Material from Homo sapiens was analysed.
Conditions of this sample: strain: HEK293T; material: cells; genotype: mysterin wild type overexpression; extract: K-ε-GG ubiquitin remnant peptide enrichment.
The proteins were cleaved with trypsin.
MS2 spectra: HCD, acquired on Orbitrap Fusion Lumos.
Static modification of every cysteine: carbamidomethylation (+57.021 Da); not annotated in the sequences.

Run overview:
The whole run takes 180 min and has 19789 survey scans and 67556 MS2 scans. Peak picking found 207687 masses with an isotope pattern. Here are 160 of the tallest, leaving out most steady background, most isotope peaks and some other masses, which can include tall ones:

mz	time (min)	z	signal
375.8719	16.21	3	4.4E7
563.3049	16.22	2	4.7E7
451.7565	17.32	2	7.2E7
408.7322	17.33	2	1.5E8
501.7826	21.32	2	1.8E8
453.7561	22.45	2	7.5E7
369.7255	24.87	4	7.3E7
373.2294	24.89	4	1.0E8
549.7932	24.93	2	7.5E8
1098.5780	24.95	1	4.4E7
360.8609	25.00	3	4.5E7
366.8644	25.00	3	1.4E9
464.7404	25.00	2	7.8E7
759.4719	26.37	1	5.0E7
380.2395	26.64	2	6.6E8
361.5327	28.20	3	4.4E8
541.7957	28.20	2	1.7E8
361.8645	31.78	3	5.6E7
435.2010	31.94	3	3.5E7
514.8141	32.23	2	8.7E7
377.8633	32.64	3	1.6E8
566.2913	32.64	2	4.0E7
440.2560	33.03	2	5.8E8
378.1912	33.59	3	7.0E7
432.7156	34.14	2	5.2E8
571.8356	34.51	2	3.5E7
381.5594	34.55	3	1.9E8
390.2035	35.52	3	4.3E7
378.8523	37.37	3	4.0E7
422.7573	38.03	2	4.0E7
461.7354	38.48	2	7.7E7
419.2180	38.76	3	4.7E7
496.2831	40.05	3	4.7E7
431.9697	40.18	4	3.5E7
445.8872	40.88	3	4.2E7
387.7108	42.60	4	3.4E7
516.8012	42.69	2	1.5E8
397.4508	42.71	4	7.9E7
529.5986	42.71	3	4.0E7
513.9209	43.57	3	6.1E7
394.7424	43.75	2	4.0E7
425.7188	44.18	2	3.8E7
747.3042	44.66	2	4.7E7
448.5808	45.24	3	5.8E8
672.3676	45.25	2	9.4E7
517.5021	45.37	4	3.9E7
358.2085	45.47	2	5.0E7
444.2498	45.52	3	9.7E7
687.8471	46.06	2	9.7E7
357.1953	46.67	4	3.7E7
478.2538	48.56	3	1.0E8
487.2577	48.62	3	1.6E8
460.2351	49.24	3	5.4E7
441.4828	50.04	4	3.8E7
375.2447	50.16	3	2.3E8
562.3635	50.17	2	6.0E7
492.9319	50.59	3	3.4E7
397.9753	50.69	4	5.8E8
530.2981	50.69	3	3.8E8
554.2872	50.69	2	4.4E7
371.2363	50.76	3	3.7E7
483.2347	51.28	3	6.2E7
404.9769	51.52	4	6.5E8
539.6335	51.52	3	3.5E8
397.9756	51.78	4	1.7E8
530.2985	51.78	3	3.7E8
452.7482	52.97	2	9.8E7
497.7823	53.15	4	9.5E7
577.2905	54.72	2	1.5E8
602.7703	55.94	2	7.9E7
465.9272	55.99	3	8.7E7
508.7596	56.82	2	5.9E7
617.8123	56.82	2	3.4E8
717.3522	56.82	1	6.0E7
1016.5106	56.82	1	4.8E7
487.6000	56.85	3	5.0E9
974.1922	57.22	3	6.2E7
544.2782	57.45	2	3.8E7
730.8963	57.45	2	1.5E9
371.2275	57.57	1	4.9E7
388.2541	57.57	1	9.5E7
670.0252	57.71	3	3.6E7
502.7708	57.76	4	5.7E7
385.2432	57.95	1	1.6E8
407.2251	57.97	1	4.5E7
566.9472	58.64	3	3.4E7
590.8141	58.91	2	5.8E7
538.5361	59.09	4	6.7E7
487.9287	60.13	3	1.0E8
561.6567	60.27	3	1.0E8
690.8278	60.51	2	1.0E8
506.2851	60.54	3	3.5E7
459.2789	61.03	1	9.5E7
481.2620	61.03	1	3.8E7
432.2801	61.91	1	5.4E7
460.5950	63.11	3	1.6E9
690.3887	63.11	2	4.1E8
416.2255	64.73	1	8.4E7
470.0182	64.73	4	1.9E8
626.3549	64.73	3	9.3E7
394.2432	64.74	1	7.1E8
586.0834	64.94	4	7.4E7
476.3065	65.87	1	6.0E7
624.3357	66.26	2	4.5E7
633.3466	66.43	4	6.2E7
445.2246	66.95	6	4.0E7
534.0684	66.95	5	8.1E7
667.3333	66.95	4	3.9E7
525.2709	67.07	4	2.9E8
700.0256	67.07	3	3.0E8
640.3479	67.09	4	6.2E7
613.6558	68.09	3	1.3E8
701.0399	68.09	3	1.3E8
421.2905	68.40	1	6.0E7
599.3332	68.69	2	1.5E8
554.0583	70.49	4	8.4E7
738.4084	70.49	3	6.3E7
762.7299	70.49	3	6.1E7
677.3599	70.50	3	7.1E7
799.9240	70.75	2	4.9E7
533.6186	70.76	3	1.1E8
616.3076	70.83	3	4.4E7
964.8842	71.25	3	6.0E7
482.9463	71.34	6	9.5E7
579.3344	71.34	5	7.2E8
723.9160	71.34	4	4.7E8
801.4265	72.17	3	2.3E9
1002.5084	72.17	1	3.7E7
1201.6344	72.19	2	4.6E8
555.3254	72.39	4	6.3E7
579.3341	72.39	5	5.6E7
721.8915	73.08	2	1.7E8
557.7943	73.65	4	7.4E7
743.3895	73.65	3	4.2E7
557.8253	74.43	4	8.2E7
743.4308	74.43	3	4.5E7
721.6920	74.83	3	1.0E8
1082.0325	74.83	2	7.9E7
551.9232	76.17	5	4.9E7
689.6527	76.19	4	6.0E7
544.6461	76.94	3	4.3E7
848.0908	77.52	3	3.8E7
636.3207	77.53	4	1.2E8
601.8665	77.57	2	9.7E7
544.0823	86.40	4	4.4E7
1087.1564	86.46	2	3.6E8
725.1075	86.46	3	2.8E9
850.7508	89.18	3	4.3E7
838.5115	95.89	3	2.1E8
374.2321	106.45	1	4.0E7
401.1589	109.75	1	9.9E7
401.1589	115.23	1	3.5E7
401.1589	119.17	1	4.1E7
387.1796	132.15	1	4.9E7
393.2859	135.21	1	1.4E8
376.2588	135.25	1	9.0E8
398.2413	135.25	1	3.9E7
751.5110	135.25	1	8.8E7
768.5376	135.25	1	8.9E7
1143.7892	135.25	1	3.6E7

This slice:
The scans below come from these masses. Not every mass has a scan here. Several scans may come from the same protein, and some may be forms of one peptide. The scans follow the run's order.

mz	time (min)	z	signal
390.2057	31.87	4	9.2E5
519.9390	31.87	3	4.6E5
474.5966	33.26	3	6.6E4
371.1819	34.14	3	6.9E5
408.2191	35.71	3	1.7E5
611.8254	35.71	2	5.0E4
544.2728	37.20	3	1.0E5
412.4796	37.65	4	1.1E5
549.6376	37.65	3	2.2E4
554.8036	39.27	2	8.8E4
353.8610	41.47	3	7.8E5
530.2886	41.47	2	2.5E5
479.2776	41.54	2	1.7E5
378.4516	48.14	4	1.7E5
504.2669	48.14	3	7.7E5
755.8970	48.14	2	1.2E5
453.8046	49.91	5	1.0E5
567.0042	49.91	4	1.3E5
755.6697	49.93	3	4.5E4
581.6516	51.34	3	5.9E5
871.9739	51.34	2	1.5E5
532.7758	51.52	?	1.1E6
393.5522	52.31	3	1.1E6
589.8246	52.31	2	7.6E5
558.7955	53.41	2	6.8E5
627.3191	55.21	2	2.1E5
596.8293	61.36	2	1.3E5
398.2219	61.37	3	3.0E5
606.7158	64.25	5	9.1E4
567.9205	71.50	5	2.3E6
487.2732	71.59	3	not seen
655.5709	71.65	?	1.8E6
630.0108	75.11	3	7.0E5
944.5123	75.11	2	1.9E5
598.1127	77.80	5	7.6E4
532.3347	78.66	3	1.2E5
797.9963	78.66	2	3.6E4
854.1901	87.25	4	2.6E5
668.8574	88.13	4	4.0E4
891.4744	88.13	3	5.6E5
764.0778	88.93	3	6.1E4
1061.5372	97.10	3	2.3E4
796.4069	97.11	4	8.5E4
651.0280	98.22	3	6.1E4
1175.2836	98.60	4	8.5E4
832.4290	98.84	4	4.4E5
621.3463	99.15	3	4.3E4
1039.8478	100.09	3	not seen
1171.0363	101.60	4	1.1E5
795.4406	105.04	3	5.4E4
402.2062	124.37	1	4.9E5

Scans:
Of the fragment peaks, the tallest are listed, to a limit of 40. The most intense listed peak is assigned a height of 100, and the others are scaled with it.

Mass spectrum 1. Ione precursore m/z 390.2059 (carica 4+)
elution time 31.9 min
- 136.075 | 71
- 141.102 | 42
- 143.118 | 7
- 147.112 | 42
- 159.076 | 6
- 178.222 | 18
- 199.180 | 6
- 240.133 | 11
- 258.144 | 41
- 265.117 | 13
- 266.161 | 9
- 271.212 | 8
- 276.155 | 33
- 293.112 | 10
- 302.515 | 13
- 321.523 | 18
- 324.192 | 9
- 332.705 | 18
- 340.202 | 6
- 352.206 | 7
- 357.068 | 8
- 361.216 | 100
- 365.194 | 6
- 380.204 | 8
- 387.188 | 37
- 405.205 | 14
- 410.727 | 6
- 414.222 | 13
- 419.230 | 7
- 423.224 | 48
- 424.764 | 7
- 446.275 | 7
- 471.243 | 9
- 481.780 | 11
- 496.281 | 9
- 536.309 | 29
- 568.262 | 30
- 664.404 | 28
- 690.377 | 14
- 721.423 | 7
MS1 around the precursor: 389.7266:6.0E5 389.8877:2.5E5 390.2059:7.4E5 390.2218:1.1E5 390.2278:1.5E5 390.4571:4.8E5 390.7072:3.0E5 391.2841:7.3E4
Peak annotations: 147.112 y(1) +K; 276.155 y(2) +E; 405.205 y(3) +E; 568.262 y(4) +Y; 266.161 b(2) +HK; 380.204 b(3) +N; 410.727 b(6)++ +PK(+114.04)T; 471.243 b(11)+++; 258.144 y(2)-H2O; 387.188 y(3)-H2O; 352.206 a(3); 136.075 immonium Y
Proposed peptides:
  HKNPK(+114.04)TGIYEEK (fairly confident)
  HK(+114.04)NPKTGIYEEK (doubtful)
The site of the modification is ambiguous.
Source protein: Calnexin (CANX, P27824)

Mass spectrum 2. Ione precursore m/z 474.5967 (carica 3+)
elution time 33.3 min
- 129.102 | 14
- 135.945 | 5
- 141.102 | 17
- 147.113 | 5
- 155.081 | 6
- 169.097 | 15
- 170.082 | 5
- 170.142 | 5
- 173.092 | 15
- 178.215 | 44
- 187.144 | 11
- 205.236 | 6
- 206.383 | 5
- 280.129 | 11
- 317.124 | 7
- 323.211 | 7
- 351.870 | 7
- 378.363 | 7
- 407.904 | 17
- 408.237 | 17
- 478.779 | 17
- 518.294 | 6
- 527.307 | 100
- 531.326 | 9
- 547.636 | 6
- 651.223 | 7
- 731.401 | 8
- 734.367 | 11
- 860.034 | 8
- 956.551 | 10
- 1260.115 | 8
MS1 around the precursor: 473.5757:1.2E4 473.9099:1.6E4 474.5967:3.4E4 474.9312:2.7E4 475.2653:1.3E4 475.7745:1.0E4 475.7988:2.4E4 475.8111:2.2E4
Peak annotations: 147.113 y(1) +K; 531.326 y(4) +AK(+114.04)A; 731.401 y(6) +AE; 956.551 y(8) +PK; 478.779 y(8)++; 527.307 y(9)++ +P; 407.904 y(11)+++ +PA; 129.102 y(1)-H2O; 280.129 b(3)-H2O; 173.092 a(2); 141.102 internal AP-CO; 169.097 internal AP; 323.211 internal PPK; 408.237 y(11)+++ isotope
Proposed peptides:
  EAPAPPKAEAK(+114.04)AK (fairly confident)
Source protein: Large ribosomal subunit protein uL23 (RPL23A, P62750)

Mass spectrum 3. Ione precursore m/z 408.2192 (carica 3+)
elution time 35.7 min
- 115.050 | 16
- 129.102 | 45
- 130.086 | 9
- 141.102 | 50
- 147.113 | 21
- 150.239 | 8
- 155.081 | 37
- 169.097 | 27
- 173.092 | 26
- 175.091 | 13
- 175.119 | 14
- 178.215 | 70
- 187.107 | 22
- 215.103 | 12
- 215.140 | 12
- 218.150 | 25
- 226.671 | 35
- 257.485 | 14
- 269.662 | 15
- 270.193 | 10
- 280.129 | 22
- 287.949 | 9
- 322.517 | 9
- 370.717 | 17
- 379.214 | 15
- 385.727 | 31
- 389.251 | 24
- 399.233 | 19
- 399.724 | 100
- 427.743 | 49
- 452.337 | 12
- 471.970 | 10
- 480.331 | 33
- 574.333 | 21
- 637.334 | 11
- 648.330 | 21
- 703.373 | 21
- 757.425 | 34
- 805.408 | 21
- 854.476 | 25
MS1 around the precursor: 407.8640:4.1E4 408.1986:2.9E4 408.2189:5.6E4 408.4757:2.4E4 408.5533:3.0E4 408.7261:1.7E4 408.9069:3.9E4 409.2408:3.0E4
Against scan 2, this peptide measures about 199.13 Da lighter. The peaks in common include scan 2's y(1). Moved by the same mass, divided by the ion's charge: that scan's y(8) to 757.425 (y(6) here), y(8)++ to 379.214 (y(6)++ here), y(9)++ to 427.743 (y(7)++ here).
Peak annotations: 147.113 y(1) +K; 218.150 y(2) +A; 757.425 y(6); 379.214 y(6)++; 854.476 y(7) +P; 427.743 y(7)++; 805.408 b(7); 129.102 y(1)-H2O; 130.086 y(1)-NH3; 280.129 b(3)-H2O; 173.092 a(2); 637.334 internal PPK(+114.04)AE
Proposed peptides:
  EAPAPPK(+114.04)AEAK (confident)
Source protein: Large ribosomal subunit protein uL23 (RPL23A, P62750)

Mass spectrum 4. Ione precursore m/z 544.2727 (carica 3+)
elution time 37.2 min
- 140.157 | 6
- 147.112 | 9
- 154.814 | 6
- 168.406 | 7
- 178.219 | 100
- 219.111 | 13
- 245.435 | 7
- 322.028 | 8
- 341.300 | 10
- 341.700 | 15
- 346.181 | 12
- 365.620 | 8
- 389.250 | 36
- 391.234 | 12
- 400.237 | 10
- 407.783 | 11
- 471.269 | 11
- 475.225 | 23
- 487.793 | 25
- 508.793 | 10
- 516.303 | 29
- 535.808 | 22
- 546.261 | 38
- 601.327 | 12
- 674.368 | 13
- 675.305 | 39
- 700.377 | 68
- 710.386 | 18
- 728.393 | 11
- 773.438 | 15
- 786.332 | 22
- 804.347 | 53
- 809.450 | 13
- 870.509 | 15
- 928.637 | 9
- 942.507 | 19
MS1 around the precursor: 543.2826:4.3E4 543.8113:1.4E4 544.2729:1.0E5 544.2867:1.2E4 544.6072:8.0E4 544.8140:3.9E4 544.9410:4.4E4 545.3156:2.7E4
Peak annotations: 346.181 y(3) +NGR; 475.225 y(4) +E; 546.261 y(5) +A; 675.305 y(6) +E; 804.347 y(7) +E; 728.393 b(5); 786.332 y(7)-H2O; 710.386 b(5)-H2O; 809.450 b(6)-H2O
Proposed peptides:
  EK(+114.04)KEVVEEAENGR (tentative)
  EKK(+114.04)EVVEEAENGR (tentative)
The site of the modification is ambiguous.
Source protein: Prothymosin alpha (PTMA, P06454)

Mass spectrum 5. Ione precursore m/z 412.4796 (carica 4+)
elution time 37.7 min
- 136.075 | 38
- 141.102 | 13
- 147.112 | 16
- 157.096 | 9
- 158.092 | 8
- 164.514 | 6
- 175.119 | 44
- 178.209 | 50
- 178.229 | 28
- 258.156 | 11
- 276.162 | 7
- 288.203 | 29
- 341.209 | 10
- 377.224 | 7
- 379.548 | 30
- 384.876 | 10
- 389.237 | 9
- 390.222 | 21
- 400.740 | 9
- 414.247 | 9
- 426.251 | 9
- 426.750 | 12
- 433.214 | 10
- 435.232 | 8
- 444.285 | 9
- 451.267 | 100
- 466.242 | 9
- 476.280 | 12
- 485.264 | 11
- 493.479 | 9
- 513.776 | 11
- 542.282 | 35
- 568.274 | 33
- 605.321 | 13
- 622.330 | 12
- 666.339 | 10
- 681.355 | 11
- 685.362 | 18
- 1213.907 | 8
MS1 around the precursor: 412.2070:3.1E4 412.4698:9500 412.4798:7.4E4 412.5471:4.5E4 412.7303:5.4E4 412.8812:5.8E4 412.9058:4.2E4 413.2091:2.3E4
Peak annotations: 175.119 y(1) +R; 288.203 y(2) +L; 451.267 y(3) +Y; 414.247 b(3) +RKE; 377.224 b(5)++ +PK(+114.04); 542.282 b(8)++ +SQD; 158.092 y(1)-NH3; 136.075 immonium Y
Proposed peptides:
  RKEPK(+114.04)SQDIYLR (fairly confident)
Source protein: Large ribosomal subunit protein eL18 (RPL18, Q07020)

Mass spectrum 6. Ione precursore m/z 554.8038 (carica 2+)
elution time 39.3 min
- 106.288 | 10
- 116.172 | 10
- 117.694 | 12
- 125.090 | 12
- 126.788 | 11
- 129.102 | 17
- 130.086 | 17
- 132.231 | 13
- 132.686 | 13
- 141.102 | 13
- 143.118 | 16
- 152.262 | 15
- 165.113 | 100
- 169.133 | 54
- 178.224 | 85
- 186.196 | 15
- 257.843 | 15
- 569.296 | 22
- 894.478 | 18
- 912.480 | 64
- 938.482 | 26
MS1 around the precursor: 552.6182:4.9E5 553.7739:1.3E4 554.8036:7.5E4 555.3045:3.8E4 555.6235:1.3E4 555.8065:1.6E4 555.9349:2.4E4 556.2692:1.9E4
Peak annotations: none made
Proposed peptides: no confident match

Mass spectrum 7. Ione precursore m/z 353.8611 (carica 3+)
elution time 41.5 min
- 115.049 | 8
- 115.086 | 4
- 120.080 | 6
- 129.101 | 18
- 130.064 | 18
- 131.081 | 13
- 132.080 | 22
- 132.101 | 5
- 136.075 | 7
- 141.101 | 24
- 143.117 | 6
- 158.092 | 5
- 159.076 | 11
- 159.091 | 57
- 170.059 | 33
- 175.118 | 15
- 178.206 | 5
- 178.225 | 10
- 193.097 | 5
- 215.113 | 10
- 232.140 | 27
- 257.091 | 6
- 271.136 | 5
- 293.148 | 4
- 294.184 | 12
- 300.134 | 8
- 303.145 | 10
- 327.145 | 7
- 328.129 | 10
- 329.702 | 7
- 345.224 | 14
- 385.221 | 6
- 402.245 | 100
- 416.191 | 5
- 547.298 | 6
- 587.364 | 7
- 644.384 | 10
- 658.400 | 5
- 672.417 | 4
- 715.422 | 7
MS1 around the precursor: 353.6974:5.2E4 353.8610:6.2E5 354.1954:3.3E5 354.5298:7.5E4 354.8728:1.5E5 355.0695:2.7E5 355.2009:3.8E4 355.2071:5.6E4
Peak annotations: 175.118 y(1) +R; 232.140 y(2) +G; 345.224 y(3) +I; 402.245 y(4) +G; 644.384 y(5) +K(+114.04); 715.422 y(6) +A; 416.191 b(4); 158.092 y(1)-NH3; 215.113 y(2)-NH3; 385.221 y(4)-NH3; 327.145 b(3)-H2O; 131.081 internal SA-CO; 159.076 internal SA; 159.091 immonium W
Proposed peptides:
  WSAAK(+114.04)GIGR (confident)
Source protein: Tubulin-specific chaperone D (TBCD, Q9BTW9)

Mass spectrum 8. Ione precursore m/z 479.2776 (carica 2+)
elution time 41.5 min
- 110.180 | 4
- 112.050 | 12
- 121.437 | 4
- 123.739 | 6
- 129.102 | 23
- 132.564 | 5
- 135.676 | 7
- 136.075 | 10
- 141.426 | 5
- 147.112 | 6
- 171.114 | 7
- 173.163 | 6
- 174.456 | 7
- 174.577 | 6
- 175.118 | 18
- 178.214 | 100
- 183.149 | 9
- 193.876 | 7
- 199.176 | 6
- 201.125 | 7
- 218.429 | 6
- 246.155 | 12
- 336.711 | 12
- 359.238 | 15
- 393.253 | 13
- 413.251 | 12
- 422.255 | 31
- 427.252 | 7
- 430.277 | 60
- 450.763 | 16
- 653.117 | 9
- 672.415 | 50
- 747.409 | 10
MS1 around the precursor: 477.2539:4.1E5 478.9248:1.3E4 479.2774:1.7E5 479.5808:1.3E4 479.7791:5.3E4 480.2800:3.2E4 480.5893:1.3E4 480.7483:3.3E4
Peak annotations: 175.118 y(1) +R; 246.155 y(2) +A; 359.238 y(3) +I; 430.277 y(4) +A; 672.415 y(5) +K(+114.04); 336.711 y(5)++; 393.253 y(6)++ +L; 413.251 y(4)-NH3
Proposed peptides:
  DGLK(+114.04)AIAR (confident)
Source protein: Tubulin-specific chaperone D (TBCD, Q9BTW9)

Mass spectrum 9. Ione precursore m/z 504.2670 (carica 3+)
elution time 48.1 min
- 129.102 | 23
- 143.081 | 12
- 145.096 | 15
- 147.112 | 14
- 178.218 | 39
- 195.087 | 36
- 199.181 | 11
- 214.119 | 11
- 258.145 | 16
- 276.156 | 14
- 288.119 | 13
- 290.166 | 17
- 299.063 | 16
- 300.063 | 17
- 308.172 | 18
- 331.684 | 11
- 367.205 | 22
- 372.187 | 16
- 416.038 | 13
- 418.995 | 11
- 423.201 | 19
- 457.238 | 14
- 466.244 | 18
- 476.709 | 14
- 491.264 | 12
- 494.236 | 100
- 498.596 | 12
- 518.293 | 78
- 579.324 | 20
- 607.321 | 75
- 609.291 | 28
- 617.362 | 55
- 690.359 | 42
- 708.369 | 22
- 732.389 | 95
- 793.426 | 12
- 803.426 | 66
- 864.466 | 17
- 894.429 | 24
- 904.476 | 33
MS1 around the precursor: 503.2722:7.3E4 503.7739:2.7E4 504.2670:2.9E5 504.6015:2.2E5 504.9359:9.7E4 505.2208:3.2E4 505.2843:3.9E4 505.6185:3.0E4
Peak annotations: 147.112 y(1) +K; 276.156 y(2) +E; 518.293 y(3) +K(+114.04); 617.362 y(4) +V; 732.389 y(5) +D; 803.426 y(6) +A; 904.476 y(7) +T; 195.087 b(2) +GH; 308.172 b(3) +L; 423.201 b(4) +D; 494.236 b(5) +A; 607.321 b(6) +L; 708.369 b(7) +T; 894.429 b(9) +AD; 129.102 y(1)-H2O; 258.145 y(2)-H2O; 690.359 b(7)-H2O; 466.244 a(5); 579.324 a(6); 498.596 parent-NH3+++; 288.119 internal TAD; 372.187 internal K(+114.04)E; 457.238 internal DVK(+114.04)
Proposed peptides:
  GHLDALTADVK(+114.04)EK (confident)
Source protein: Nuclear pore complex protein Nup107 (NUP107, P57740)

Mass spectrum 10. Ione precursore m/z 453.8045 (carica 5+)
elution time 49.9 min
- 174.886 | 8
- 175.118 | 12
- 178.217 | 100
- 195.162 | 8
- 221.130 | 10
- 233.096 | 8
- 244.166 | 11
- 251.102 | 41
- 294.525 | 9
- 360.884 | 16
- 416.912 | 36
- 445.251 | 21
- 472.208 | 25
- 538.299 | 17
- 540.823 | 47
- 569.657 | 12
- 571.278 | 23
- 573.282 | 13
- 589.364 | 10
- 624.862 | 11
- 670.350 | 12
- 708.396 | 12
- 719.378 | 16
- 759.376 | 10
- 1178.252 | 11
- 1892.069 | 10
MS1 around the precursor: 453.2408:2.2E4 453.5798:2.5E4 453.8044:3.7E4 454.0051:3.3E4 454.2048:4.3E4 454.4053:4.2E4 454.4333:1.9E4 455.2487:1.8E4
Peak annotations: 175.118 y(1) +R; 472.208 y(3) +CH; 571.278 y(4) +V; 670.350 y(5) +V; 573.282 b(5)
Proposed peptides:
  AMGK(+114.04)AYHPGCFTCVVCHR (fairly confident)
Source protein: Thyroid receptor-interacting protein 6 (TRIP6, Q15654)

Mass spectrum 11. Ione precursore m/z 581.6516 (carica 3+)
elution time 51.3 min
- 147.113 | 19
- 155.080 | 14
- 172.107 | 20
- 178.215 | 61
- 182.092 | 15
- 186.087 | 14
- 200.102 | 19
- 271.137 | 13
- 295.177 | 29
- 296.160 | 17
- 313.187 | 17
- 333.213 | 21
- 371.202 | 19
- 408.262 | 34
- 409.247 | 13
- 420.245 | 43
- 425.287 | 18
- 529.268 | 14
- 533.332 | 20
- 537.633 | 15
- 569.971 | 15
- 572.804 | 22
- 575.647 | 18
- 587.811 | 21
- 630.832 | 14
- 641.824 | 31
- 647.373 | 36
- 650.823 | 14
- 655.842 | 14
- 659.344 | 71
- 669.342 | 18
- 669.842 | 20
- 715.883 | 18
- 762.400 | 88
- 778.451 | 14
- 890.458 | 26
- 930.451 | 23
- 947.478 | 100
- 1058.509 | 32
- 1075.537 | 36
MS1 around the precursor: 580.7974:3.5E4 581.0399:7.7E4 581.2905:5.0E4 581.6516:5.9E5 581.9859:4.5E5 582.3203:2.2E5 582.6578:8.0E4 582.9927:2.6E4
Peak annotations: 147.113 y(1) +K; 333.213 y(3) +SV; 420.245 y(4) +S; 533.332 y(5) +L; 647.373 y(6) +N; 762.400 y(7) +D; 890.458 y(8) +Q; 947.478 y(9) +G; 1075.537 y(10) +Q; 659.344 y(11)++ +K(+114.04); 715.883 y(12)++ +L; 200.102 b(2) +QA; 313.187 b(3) +L; 930.451 y(9)-NH3; 1058.509 y(10)-NH3; 529.268 y(10)-H2O++; 650.823 y(11)-NH3++; 182.092 b(2)-H2O; 295.177 b(3)-H2O; 296.160 b(3)-NH3; 408.262 b(4)-H2O; 409.247 b(4)-NH3; 778.451 b(6)-H2O; 172.107 a(2); 575.647 parent-H2O+++; 186.087 internal QG; 371.202 internal K(+114.04)Q
Proposed peptides:
  QALLK(+114.04)QGQDNLSSVK (confident)
Source protein: Endoplasmic reticulum resident protein 29 (ERP29, P30040)

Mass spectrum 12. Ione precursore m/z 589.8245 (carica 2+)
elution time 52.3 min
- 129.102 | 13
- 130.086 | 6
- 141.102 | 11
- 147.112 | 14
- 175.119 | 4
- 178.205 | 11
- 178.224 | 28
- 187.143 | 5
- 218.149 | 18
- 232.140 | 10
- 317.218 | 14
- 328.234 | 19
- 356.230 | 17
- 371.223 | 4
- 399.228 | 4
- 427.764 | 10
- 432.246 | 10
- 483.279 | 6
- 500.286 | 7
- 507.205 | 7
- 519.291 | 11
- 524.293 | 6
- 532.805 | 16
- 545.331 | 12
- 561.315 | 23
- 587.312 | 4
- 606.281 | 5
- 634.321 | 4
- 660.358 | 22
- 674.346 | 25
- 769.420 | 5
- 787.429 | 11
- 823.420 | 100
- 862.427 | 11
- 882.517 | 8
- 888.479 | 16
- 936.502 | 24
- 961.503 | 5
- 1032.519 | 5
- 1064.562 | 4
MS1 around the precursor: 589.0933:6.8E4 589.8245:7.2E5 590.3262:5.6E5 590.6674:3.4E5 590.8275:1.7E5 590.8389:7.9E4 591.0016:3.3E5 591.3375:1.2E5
Peak annotations: 147.112 y(1) +K; 218.149 y(2) +A; 317.218 y(3) +V; 432.246 y(4) +D; 545.331 y(5) +I; 660.358 y(6) +D; 823.420 y(7) +Y; 936.502 y(8) +L; 356.230 b(2) +K(+114.04)L; 519.291 b(3) +Y; 634.321 b(4) +D; 862.427 b(6) +ID; 961.503 b(7) +V; 1032.519 b(8) +A; 129.102 y(1)-H2O; 130.086 y(1)-NH3; 328.234 a(2); 507.205 internal YDID
Proposed peptides:
  K(+114.04)LYDIDVAK (confident)
Source protein: Large ribosomal subunit protein uL23 (RPL23A, P62750)

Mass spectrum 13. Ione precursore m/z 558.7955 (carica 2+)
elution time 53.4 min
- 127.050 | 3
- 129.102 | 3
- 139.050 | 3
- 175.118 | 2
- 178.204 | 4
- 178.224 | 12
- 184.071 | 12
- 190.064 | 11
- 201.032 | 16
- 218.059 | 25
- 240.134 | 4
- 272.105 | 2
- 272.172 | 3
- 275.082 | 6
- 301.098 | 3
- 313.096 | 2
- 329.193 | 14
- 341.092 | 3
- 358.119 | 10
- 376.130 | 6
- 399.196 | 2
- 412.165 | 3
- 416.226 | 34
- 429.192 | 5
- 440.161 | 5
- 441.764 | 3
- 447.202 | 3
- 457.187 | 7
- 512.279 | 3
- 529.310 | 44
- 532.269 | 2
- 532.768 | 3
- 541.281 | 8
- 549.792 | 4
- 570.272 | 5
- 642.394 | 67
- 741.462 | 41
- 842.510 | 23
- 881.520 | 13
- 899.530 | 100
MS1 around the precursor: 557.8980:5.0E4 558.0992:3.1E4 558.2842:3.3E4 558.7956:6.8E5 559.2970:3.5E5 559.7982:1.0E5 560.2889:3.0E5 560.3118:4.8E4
Peak annotations: 175.118 y(1) +R; 272.172 y(2) +P; 329.193 y(3) +G; 416.226 y(4) +S; 529.310 y(5) +L; 642.394 y(6) +L; 741.462 y(7) +V; 842.510 y(8) +T; 899.530 y(9) +G; 218.059 b(2) +GC; 275.082 b(3) +G; 376.130 b(4) +T; 399.196 y(4)-NH3; 512.279 y(5)-NH3; 881.520 y(9)-H2O; 358.119 b(4)-H2O; 457.187 b(5)-H2O; 570.272 b(6)-H2O; 190.064 a(2); 549.792 parent-H2O++
Proposed peptides:
  GCGTVLLSGPR (confident)
Source protein: Large ribosomal subunit protein eL18 (RPL18, Q07020)

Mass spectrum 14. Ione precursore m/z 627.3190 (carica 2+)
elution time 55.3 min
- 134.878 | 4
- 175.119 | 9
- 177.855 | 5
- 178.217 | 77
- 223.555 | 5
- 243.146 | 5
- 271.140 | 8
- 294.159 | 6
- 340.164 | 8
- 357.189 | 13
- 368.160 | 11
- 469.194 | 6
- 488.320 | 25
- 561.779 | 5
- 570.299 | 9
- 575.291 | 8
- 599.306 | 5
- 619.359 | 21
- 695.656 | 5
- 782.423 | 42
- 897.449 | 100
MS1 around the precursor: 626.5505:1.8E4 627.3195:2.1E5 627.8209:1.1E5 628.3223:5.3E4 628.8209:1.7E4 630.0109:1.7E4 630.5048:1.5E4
Peak annotations: 175.119 y(1) +R; 488.320 y(4) +SII; 619.359 y(5) +M; 782.423 y(6) +Y; 897.449 y(7) +D; 570.299 y(8)++ +K(+114.04); 357.189 b(2) +NK(+114.04); 561.779 y(8)-NH3++; 340.164 b(2)-NH3
Proposed peptides:
  NK(+114.04)DYMSIIR (confident)
Source protein: Bifunctional UDP-N-acetylglucosamine 2-epimerase/N-acetylmannosamine kinase (GNE, Q9Y223)

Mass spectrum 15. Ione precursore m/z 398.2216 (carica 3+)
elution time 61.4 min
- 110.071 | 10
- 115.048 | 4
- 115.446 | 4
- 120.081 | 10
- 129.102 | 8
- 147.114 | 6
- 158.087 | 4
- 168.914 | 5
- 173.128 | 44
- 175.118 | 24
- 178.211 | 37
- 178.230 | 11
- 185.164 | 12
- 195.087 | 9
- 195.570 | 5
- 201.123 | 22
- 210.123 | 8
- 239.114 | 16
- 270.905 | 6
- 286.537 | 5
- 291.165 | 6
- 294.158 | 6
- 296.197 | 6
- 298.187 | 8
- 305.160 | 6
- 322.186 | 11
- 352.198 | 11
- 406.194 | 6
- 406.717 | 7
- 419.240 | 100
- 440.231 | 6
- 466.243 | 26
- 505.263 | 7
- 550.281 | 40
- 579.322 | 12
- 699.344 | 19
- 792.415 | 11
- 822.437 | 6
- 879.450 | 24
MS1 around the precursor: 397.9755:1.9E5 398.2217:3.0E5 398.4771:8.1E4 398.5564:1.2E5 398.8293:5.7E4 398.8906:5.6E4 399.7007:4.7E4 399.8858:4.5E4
Peak annotations: 175.118 y(1) +R; 322.186 y(2) +F; 419.240 y(3) +P; 210.123 y(3)++; 550.281 y(4) +M; 792.415 y(5) +K(+114.04); 879.450 y(6) +S; 440.231 y(6)++; 201.123 b(2) +LS; 305.160 y(2)-NH3; 296.197 b(3)-H2O; 173.128 a(2); 120.081 immonium F
Proposed peptides:
  LSLSK(+114.04)MPFR (confident)
Source protein: Tubulin-specific chaperone D (TBCD, Q9BTW9)

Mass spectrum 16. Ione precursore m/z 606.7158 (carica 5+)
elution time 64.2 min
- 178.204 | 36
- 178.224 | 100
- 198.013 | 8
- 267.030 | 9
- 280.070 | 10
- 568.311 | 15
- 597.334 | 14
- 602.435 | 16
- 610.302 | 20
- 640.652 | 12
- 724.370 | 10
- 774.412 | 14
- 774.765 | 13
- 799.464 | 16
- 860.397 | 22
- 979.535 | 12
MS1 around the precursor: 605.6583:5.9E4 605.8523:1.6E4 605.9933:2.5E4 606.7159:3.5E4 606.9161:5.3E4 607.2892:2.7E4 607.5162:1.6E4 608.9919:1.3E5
Peak annotations: none made
Proposed peptides: not identified

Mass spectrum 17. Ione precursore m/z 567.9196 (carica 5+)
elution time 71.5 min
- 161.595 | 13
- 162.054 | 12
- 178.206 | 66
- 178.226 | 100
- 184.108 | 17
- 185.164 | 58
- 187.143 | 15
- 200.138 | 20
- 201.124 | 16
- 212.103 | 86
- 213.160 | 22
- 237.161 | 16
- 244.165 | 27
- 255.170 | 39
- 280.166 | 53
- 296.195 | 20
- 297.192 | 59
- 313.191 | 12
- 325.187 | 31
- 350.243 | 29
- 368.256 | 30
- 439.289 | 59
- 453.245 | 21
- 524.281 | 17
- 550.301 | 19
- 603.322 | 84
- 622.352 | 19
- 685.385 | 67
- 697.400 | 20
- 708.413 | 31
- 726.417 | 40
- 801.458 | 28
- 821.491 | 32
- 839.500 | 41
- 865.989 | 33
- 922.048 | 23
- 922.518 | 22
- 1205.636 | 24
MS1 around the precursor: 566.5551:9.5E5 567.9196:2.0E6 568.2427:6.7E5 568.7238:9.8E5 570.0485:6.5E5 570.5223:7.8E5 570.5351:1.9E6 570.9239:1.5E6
Peak annotations: none made
Proposed peptides: unidentified

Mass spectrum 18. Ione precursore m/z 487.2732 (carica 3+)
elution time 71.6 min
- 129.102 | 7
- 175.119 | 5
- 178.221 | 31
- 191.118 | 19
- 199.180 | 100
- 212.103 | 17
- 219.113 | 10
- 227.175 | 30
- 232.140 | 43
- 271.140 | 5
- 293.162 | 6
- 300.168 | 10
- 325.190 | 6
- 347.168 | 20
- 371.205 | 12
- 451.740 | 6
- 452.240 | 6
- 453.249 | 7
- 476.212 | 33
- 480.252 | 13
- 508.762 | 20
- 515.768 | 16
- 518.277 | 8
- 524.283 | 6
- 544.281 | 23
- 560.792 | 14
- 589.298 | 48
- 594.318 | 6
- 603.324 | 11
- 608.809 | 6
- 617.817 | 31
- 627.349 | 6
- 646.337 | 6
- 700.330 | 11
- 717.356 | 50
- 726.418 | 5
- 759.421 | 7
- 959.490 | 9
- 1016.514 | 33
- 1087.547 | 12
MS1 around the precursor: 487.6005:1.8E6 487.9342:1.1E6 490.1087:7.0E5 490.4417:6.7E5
Peak annotations: 175.119 y(1) +R; 959.490 b(8); 480.252 b(8)++; 1016.514 b(9) +G; 508.762 b(9)++
Proposed peptides:
  KM(+15.99)DKTIPEGRIR (leaning)
Source protein: Synaptonemal complex protein 2 (SYCP2, Q9BX26), if the peptide is right

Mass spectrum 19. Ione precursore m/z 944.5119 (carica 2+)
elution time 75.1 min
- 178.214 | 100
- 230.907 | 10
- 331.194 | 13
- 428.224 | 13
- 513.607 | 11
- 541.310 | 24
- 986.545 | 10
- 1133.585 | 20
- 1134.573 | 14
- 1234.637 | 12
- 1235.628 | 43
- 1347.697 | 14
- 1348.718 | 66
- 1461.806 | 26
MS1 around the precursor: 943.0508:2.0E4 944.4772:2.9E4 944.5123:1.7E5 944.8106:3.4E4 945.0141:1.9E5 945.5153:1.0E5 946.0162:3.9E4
Peak annotations: 331.194 y(3) +SPK; 1133.585 y(10); 1234.637 y(11) +T; 1347.697 y(12) +L; 428.224 b(4); 541.310 b(5) +I
Proposed peptides:
  AGGK(+114.04)ILTFDQLALDSPK (fairly confident)
Source protein: Large ribosomal subunit protein eL18 (RPL18, Q07020)

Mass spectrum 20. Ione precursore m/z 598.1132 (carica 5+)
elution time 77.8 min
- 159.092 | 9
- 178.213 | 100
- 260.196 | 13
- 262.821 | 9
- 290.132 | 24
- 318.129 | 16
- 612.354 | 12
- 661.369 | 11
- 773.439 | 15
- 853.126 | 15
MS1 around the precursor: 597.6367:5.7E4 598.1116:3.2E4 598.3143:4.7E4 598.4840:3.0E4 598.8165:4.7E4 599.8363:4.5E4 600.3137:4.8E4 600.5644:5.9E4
Peak annotations: 260.196 y(2) +IK; 773.439 y(7); 661.369 y(12)++; 318.129 b(2) +MW; 290.132 a(2); 159.092 immonium W
Proposed peptides:
  MWLGDDVK(+114.04)SKDYIVALQHPVTTDIK (doubtful)
  MWLGDDVKSK(+114.04)DYIVALQHPVTTDIK (doubtful)
The site of the modification is ambiguous.
Source protein: Bifunctional UDP-N-acetylglucosamine 2-epimerase/N-acetylmannosamine kinase (GNE, Q9Y223), if the peptide is right

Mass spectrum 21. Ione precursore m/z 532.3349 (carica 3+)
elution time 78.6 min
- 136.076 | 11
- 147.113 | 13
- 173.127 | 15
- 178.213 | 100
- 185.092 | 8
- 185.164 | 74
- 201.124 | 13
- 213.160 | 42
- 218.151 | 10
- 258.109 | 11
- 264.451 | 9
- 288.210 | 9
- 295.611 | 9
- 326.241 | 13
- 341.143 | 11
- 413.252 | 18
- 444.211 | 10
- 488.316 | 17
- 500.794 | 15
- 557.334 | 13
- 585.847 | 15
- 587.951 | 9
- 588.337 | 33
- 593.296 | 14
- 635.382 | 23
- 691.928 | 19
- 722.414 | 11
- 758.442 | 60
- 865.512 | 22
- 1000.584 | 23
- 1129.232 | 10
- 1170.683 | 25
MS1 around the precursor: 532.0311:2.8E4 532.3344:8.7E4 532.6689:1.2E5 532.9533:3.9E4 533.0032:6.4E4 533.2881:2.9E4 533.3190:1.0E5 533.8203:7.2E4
Peak annotations: 147.113 y(1) +K; 218.151 y(2) +A; 588.337 y(6); 758.442 y(8) +GL; 1000.584 y(9) +K(+114.04); 500.794 y(9)++; 557.334 y(10)++ +L; 1170.683 y(11) +G; 585.847 y(11)++; 635.382 y(12)++ +V; 691.928 y(13)++ +L; 213.160 b(2) +VL; 326.241 b(3) +L; 201.124 y(2)-NH3; 185.164 a(2); 258.109 internal GAE; 413.252 internal GLK(+114.04)
Proposed peptides:
  VLLVGLK(+114.04)GLGAEIAK (confident)
Source protein: SUMO-activating enzyme subunit 1 (SAE1, Q9UBE0)

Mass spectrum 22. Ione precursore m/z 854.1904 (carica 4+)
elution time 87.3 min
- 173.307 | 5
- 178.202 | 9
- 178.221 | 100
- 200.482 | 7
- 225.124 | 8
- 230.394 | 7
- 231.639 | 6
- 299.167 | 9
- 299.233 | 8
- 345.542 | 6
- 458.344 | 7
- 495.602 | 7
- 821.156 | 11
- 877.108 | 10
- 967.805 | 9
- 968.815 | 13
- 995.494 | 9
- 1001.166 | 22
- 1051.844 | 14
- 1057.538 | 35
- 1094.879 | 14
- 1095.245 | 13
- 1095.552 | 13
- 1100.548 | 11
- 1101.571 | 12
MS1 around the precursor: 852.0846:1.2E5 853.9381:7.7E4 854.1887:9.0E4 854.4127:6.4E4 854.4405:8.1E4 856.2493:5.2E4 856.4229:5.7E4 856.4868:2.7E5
Peak annotations: none made
Proposed peptides: unknown

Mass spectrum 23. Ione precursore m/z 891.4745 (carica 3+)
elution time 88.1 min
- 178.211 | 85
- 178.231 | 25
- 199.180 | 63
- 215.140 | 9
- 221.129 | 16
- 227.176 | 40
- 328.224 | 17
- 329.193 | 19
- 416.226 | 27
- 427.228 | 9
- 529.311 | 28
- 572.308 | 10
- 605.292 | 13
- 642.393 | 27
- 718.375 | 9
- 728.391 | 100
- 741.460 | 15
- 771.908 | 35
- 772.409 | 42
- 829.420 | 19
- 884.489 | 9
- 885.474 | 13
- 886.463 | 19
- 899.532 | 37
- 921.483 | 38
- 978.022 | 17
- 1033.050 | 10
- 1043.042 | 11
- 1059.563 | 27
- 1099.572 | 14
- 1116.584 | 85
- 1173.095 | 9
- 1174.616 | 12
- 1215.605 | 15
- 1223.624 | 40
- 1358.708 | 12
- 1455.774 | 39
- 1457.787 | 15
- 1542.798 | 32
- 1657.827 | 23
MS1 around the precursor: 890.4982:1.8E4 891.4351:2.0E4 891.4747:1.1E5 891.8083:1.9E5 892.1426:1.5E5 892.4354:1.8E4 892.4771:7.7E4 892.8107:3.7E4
Against scan 13, this peptide measures about 1555.83 Da heavier. Recurring here: that scan's y(3), y(4), y(5), y(6), y(7) and y(9).
Peak annotations: 329.193 y(3) +GPR; 416.226 y(4) +S; 529.311 y(5) +L; 642.393 y(6) +L; 741.460 y(7) +V; 899.532 y(9) +GT; 1059.563 y(10) +C; 1116.584 y(11) +G; 1358.708 y(12) +K(+114.04); 1455.774 y(13) +P; 728.391 y(13)++; 1542.798 y(14) +S; 771.908 y(14)++; 1657.827 y(15) +D; 829.420 y(15)++; 921.483 y(17)++ +AL; 978.022 y(18)++ +L; 1099.572 y(20)++ +DQ; 1173.095 y(21)++ +F; 1223.624 y(22)++ +T; 227.176 b(2) +IL; 328.224 b(3) +T; 718.375 b(6) +FDQ; 1033.050 y(19)-H2O++; 572.308 b(5)-H2O; 884.489 b(8)-H2O; 199.180 a(2); 885.474 parent-H2O+++; 215.140 internal LT; 427.228 internal SPK(+114.04); 772.409 y(14)++ isotope
Proposed peptides:
  ILTFDQLALDSPK(+114.04)GCGTVLLSGPR (confident)
Source protein: Large ribosomal subunit protein eL18 (RPL18, Q07020)

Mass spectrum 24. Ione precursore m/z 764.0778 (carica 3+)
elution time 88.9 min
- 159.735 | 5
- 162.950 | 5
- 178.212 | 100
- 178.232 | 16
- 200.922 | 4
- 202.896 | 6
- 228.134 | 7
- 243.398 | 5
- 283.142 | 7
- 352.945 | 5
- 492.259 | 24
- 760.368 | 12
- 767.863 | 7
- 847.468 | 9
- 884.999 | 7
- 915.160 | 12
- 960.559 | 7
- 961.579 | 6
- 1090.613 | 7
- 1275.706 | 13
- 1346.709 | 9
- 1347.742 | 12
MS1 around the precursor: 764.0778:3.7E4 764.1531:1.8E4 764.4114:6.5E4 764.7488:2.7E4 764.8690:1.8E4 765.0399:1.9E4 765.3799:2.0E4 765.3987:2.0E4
Peak annotations: 492.259 y(4); 847.468 y(6) +K(+114.04)I; 960.559 y(7) +L; 1275.706 y(10) +SVE; 228.134 b(3) +GAV; 884.999 y(16)-H2O++
Proposed peptides:
  GAVFEGLGNVASVELK(+114.04)IPGYR (fairly confident)
Source protein: Protein Njmu-R1 (C17orf75, Q9HAS0)

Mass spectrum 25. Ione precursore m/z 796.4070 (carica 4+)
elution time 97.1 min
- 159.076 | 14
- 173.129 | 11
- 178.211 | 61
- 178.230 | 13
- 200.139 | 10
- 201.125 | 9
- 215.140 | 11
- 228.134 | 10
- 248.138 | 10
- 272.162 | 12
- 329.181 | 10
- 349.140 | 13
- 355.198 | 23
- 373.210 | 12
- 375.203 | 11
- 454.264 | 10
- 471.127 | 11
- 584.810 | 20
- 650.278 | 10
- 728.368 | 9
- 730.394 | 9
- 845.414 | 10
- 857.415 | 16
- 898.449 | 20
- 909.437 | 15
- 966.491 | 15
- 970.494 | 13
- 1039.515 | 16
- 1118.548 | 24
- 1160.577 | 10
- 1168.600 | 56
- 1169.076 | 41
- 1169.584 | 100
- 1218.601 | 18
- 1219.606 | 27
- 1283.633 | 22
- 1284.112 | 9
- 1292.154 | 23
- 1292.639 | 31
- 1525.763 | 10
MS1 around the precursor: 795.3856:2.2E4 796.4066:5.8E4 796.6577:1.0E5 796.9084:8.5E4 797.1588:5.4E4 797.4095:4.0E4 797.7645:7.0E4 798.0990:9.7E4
Peak annotations: 728.368 y(5); 857.415 y(6) +E; 970.494 y(7) +I; 1168.600 y(9) +PT; 584.810 y(9)++; 1283.633 y(10) +D; 909.437 y(13)++ +EK(+114.04)Y; 1039.515 y(15)++ +FI; 1118.548 y(17)++ +GT; 1169.076 y(18)++ +T; 1218.601 y(19)++ +V; 1292.154 y(20)++ +F; 159.076 b(2) +SA; 272.162 b(3) +L; 373.210 b(4) +T; 1160.577 y(18)-NH3++; 355.198 b(4)-H2O; 454.264 b(5)-H2O; 1219.606 b(21)-NH3++; 173.129 internal TV-CO; 200.139 internal VQ-CO; 201.125 internal TV; 215.140 internal LT; 228.134 internal VQ; 329.181 internal TVQ; 375.203 internal VQF; 650.278 internal EK(+114.04)YD; 1169.584 y(18)++ isotope
Proposed peptides:
  SALTVQFVTGTFIEK(+114.04)YDPTIEDFYRK (confident)
Source protein: Ras-related protein Rap-2a (RAP2A, P10114) (or a close relative)

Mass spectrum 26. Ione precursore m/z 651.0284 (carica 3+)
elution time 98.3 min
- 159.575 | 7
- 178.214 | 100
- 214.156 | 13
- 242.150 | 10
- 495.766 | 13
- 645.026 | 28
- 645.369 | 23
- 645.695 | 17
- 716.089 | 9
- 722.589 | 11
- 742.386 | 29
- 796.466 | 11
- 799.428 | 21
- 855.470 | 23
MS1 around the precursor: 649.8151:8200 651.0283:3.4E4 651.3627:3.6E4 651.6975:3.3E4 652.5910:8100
Peak annotations: 495.766 y(7)++; 742.386 y(11)++; 855.470 y(13)++ +LL; 242.150 b(2) +QL; 214.156 a(2); 645.026 parent-H2O+++
Proposed peptides:
  QLLLFQFAHHLELWR (tentative)
Source protein: U3 small nucleolar RNA-associated protein 4 homolog (UTP4, Q969X6), if the peptide is right

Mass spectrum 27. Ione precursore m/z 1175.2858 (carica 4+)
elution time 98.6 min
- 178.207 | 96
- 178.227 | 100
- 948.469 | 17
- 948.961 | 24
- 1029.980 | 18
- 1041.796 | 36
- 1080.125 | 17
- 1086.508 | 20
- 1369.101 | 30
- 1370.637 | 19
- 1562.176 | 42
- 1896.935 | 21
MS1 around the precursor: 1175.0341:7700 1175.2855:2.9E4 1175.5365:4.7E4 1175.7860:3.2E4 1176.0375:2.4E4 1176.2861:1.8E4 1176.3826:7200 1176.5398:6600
Peak annotations: 1029.980 y(17)++; 1086.508 y(18)++ +L; 1369.101 y(22)++; 1562.176 y(25)++ +PCE; 1041.796 y(25)+++
Proposed peptides:
  SLSDIK(+114.04)GAADEIM(+15.99)LPCEFCEELYPEELLIDHQTSCNPSR isolated at M+1 (tentative)
Source protein: TRAF-type zinc finger domain-containing protein 1 (TRAFD1, O14545), if the peptide is right

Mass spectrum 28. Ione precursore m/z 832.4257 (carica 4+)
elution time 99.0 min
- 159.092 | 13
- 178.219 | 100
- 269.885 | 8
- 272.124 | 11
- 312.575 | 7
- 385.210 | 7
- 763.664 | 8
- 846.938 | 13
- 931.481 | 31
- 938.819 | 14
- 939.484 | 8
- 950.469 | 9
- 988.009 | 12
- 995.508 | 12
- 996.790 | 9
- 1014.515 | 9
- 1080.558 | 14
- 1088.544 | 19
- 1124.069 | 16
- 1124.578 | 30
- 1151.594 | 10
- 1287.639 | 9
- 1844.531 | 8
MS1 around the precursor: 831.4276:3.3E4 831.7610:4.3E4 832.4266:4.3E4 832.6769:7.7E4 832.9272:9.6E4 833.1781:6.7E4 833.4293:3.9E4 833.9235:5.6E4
Peak annotations: 931.481 y(15)++; 995.508 y(16)++ +Q; 1088.544 y(17)++ +W; 1124.069 y(18)++ +A; 272.124 b(3) +AAE; 385.210 b(4) +L; 1080.558 b(10); 1151.594 b(11) +A; 159.092 immonium W; 1124.578 y(18)++ isotope
Proposed peptides:
  AAELEPDQLLAWQGLANLYEK(+114.04)YNHINAK (tentative)
Source protein: Superkiller complex protein 3 (SKIC3, Q6PGP7), if the peptide is right

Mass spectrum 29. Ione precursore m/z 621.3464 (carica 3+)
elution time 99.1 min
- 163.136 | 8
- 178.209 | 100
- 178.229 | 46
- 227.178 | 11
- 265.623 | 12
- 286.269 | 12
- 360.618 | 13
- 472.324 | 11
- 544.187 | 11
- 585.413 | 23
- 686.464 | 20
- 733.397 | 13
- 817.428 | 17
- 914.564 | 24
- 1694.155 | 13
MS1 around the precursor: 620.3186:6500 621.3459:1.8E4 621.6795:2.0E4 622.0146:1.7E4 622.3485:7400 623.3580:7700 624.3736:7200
Peak annotations: 472.324 y(4); 585.413 y(5) +L; 686.464 y(6) +T; 914.564 y(8) +DL; 817.428 b(7)
Proposed peptides:
  K(+114.04)AAMTSLMDLTLLLAR (fairly confident)
Source protein: Tubulin-specific chaperone D (TBCD, Q9BTW9)

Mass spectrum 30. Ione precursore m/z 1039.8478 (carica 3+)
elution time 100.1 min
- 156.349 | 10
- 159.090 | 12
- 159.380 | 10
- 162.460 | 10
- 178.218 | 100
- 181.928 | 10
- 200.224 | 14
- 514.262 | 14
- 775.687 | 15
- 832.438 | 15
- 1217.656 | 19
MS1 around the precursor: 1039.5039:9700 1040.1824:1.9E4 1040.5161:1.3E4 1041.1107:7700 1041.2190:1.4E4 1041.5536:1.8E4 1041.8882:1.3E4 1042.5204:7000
Peak annotations: 832.438 y(8); 1217.656 y(12); 159.090 immonium W
Proposed peptides:
  FFENYNQSLEK(+114.04)WSLSQAVTGLIDTGR (tentative)
Source protein: Superkiller complex protein 3 (SKIC3, Q6PGP7), if the peptide is right

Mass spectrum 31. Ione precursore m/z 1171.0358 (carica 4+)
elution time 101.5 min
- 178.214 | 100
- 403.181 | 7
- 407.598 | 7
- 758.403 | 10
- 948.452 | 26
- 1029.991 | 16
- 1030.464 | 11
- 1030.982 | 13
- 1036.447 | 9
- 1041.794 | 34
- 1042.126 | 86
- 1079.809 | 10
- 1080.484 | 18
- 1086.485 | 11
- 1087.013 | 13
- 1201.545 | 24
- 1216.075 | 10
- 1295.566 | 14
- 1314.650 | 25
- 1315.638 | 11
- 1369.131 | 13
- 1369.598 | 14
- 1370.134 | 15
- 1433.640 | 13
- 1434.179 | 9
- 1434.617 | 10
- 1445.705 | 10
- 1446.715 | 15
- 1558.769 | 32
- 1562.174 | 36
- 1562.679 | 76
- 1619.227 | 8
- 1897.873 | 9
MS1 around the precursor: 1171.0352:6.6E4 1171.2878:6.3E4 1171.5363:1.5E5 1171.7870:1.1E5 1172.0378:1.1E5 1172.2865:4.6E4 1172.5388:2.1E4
Peak annotations: 1086.485 y(9); 948.452 y(16)++; 1029.991 y(17)++ +Y; 1295.566 y(21)++; 1369.131 y(22)++ +F; 1433.640 y(23)++ +E; 1562.174 y(25)++ +PC; 1041.794 y(25)+++; 403.181 b(4); 758.403 b(6) +IK(+114.04); 1314.650 b(12); 1445.705 b(13) +M; 1558.769 b(14) +L; 1562.679 b(26)-NH3++; 1619.227 b(27)-NH3++; 1042.126 y(25)+++ isotope; 1446.715 b(13) isotope
Proposed peptides:
  SLSDIK(+114.04)GAADEIMLPCEFCEELYPEELLIDHQTSCNPSR (fairly confident)
Source protein: TRAF-type zinc finger domain-containing protein 1 (TRAFD1, O14545)

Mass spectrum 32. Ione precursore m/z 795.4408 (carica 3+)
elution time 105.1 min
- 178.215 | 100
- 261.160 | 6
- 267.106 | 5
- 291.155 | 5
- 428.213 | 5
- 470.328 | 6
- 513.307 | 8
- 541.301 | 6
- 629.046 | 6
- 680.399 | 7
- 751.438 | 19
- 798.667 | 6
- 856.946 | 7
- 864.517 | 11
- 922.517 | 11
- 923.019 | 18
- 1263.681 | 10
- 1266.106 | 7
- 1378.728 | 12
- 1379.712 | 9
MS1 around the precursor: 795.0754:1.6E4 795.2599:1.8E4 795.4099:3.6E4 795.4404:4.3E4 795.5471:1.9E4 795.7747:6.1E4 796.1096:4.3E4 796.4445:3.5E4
Peak annotations: none made
Proposed peptides: unassigned

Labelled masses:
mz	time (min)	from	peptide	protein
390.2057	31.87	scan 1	HKNPK(+114.04)TGIYEEK (site uncertain)	CANX
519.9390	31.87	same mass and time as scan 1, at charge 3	HKNPK(+114.04)TGIYEEK (site uncertain)	CANX
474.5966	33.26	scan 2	EAPAPPKAEAK(+114.04)AK	RPL23A
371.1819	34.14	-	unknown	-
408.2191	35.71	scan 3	EAPAPPK(+114.04)AEAK	RPL23A
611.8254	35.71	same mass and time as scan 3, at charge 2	EAPAPPK(+114.04)AEAK	RPL23A
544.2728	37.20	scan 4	EK(+114.04)KEVVEEAENGR (site uncertain)	PTMA
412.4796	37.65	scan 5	RKEPK(+114.04)SQDIYLR	RPL18
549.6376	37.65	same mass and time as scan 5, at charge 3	RKEPK(+114.04)SQDIYLR	RPL18
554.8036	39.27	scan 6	unknown	-
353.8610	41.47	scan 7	WSAAK(+114.04)GIGR	TBCD
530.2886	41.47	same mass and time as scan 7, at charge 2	WSAAK(+114.04)GIGR	TBCD
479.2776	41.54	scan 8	DGLK(+114.04)AIAR	TBCD
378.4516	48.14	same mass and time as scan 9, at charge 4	GHLDALTADVK(+114.04)EK	NUP107
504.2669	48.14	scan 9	GHLDALTADVK(+114.04)EK	NUP107
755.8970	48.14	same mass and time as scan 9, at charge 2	GHLDALTADVK(+114.04)EK	NUP107
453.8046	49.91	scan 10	AMGK(+114.04)AYHPGCFTCVVCHR	TRIP6
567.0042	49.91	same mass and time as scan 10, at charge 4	AMGK(+114.04)AYHPGCFTCVVCHR	TRIP6
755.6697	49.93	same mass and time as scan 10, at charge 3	AMGK(+114.04)AYHPGCFTCVVCHR	TRIP6
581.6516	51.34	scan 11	QALLK(+114.04)QGQDNLSSVK	ERP29
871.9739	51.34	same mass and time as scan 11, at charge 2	QALLK(+114.04)QGQDNLSSVK	ERP29
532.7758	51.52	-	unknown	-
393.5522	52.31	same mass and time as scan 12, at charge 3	K(+114.04)LYDIDVAK	RPL23A
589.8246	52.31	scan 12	K(+114.04)LYDIDVAK	RPL23A
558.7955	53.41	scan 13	GCGTVLLSGPR	RPL18
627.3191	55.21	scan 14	NK(+114.04)DYMSIIR	GNE
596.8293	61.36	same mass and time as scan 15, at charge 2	LSLSK(+114.04)MPFR	TBCD
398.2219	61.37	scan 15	LSLSK(+114.04)MPFR	TBCD
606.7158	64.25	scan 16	unknown	-
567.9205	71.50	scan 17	unknown	-
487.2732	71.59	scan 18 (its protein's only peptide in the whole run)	KM(+15.99)DKTIPEGRIR (uncertain)	SYCP2, if the peptide is right (rests on one peptide)
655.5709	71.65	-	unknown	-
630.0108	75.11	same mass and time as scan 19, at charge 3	AGGK(+114.04)ILTFDQLALDSPK	RPL18
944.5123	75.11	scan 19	AGGK(+114.04)ILTFDQLALDSPK	RPL18
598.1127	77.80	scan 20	MWLGDDVK(+114.04)SKDYIVALQHPVTTDIK (only a guess)	GNE, if the peptide is right
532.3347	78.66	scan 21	VLLVGLK(+114.04)GLGAEIAK	SAE1
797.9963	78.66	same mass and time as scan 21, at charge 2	VLLVGLK(+114.04)GLGAEIAK	SAE1
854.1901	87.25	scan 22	unknown	-
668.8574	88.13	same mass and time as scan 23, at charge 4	ILTFDQLALDSPK(+114.04)GCGTVLLSGPR	RPL18
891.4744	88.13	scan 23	ILTFDQLALDSPK(+114.04)GCGTVLLSGPR	RPL18
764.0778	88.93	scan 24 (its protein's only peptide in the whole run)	GAVFEGLGNVASVELK(+114.04)IPGYR	C17orf75 (rests on one peptide)
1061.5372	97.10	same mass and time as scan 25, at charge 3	SALTVQFVTGTFIEK(+114.04)YDPTIEDFYRK	RAP2A (or a close relative)
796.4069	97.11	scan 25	SALTVQFVTGTFIEK(+114.04)YDPTIEDFYRK	RAP2A (or a close relative)
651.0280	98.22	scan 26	QLLLFQFAHHLELWR (uncertain)	UTP4, if the peptide is right
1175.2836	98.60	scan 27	SLSDIK(+114.04)GAADEIM(+15.99)LPCEFCEELYPEELLIDHQTSCNPSR isolated at M+1 (uncertain)	TRAFD1, if the peptide is right
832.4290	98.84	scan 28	AAELEPDQLLAWQGLANLYEK(+114.04)YNHINAK (uncertain)	SKIC3, if the peptide is right
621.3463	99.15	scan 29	K(+114.04)AAMTSLMDLTLLLAR	TBCD
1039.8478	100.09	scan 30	FFENYNQSLEK(+114.04)WSLSQAVTGLIDTGR (uncertain)	SKIC3, if the peptide is right
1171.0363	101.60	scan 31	SLSDIK(+114.04)GAADEIMLPCEFCEELYPEELLIDHQTSCNPSR	TRAFD1
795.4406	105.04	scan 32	unknown	-
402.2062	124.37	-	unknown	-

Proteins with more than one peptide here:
- Scans 2, 3 and 12: 3 peptides of Large ribosomal subunit protein uL23 (RPL23A, P62750). These scans cover residues 8-20 and 115-123 of its 156 residues.
- Scans 5, 13, 19 and 23: 4 peptides of Large ribosomal subunit protein eL18 (RPL18, Q07020). These scans cover residues 15-26 and 116-143 of its 188 residues.
- Scans 7, 8, 15 and 29: 4 peptides of Tubulin-specific chaperone D (TBCD, Q9BTW9). These scans cover residues 378-386, 687-695, 817-824 and 873-888 of its 1192 residues.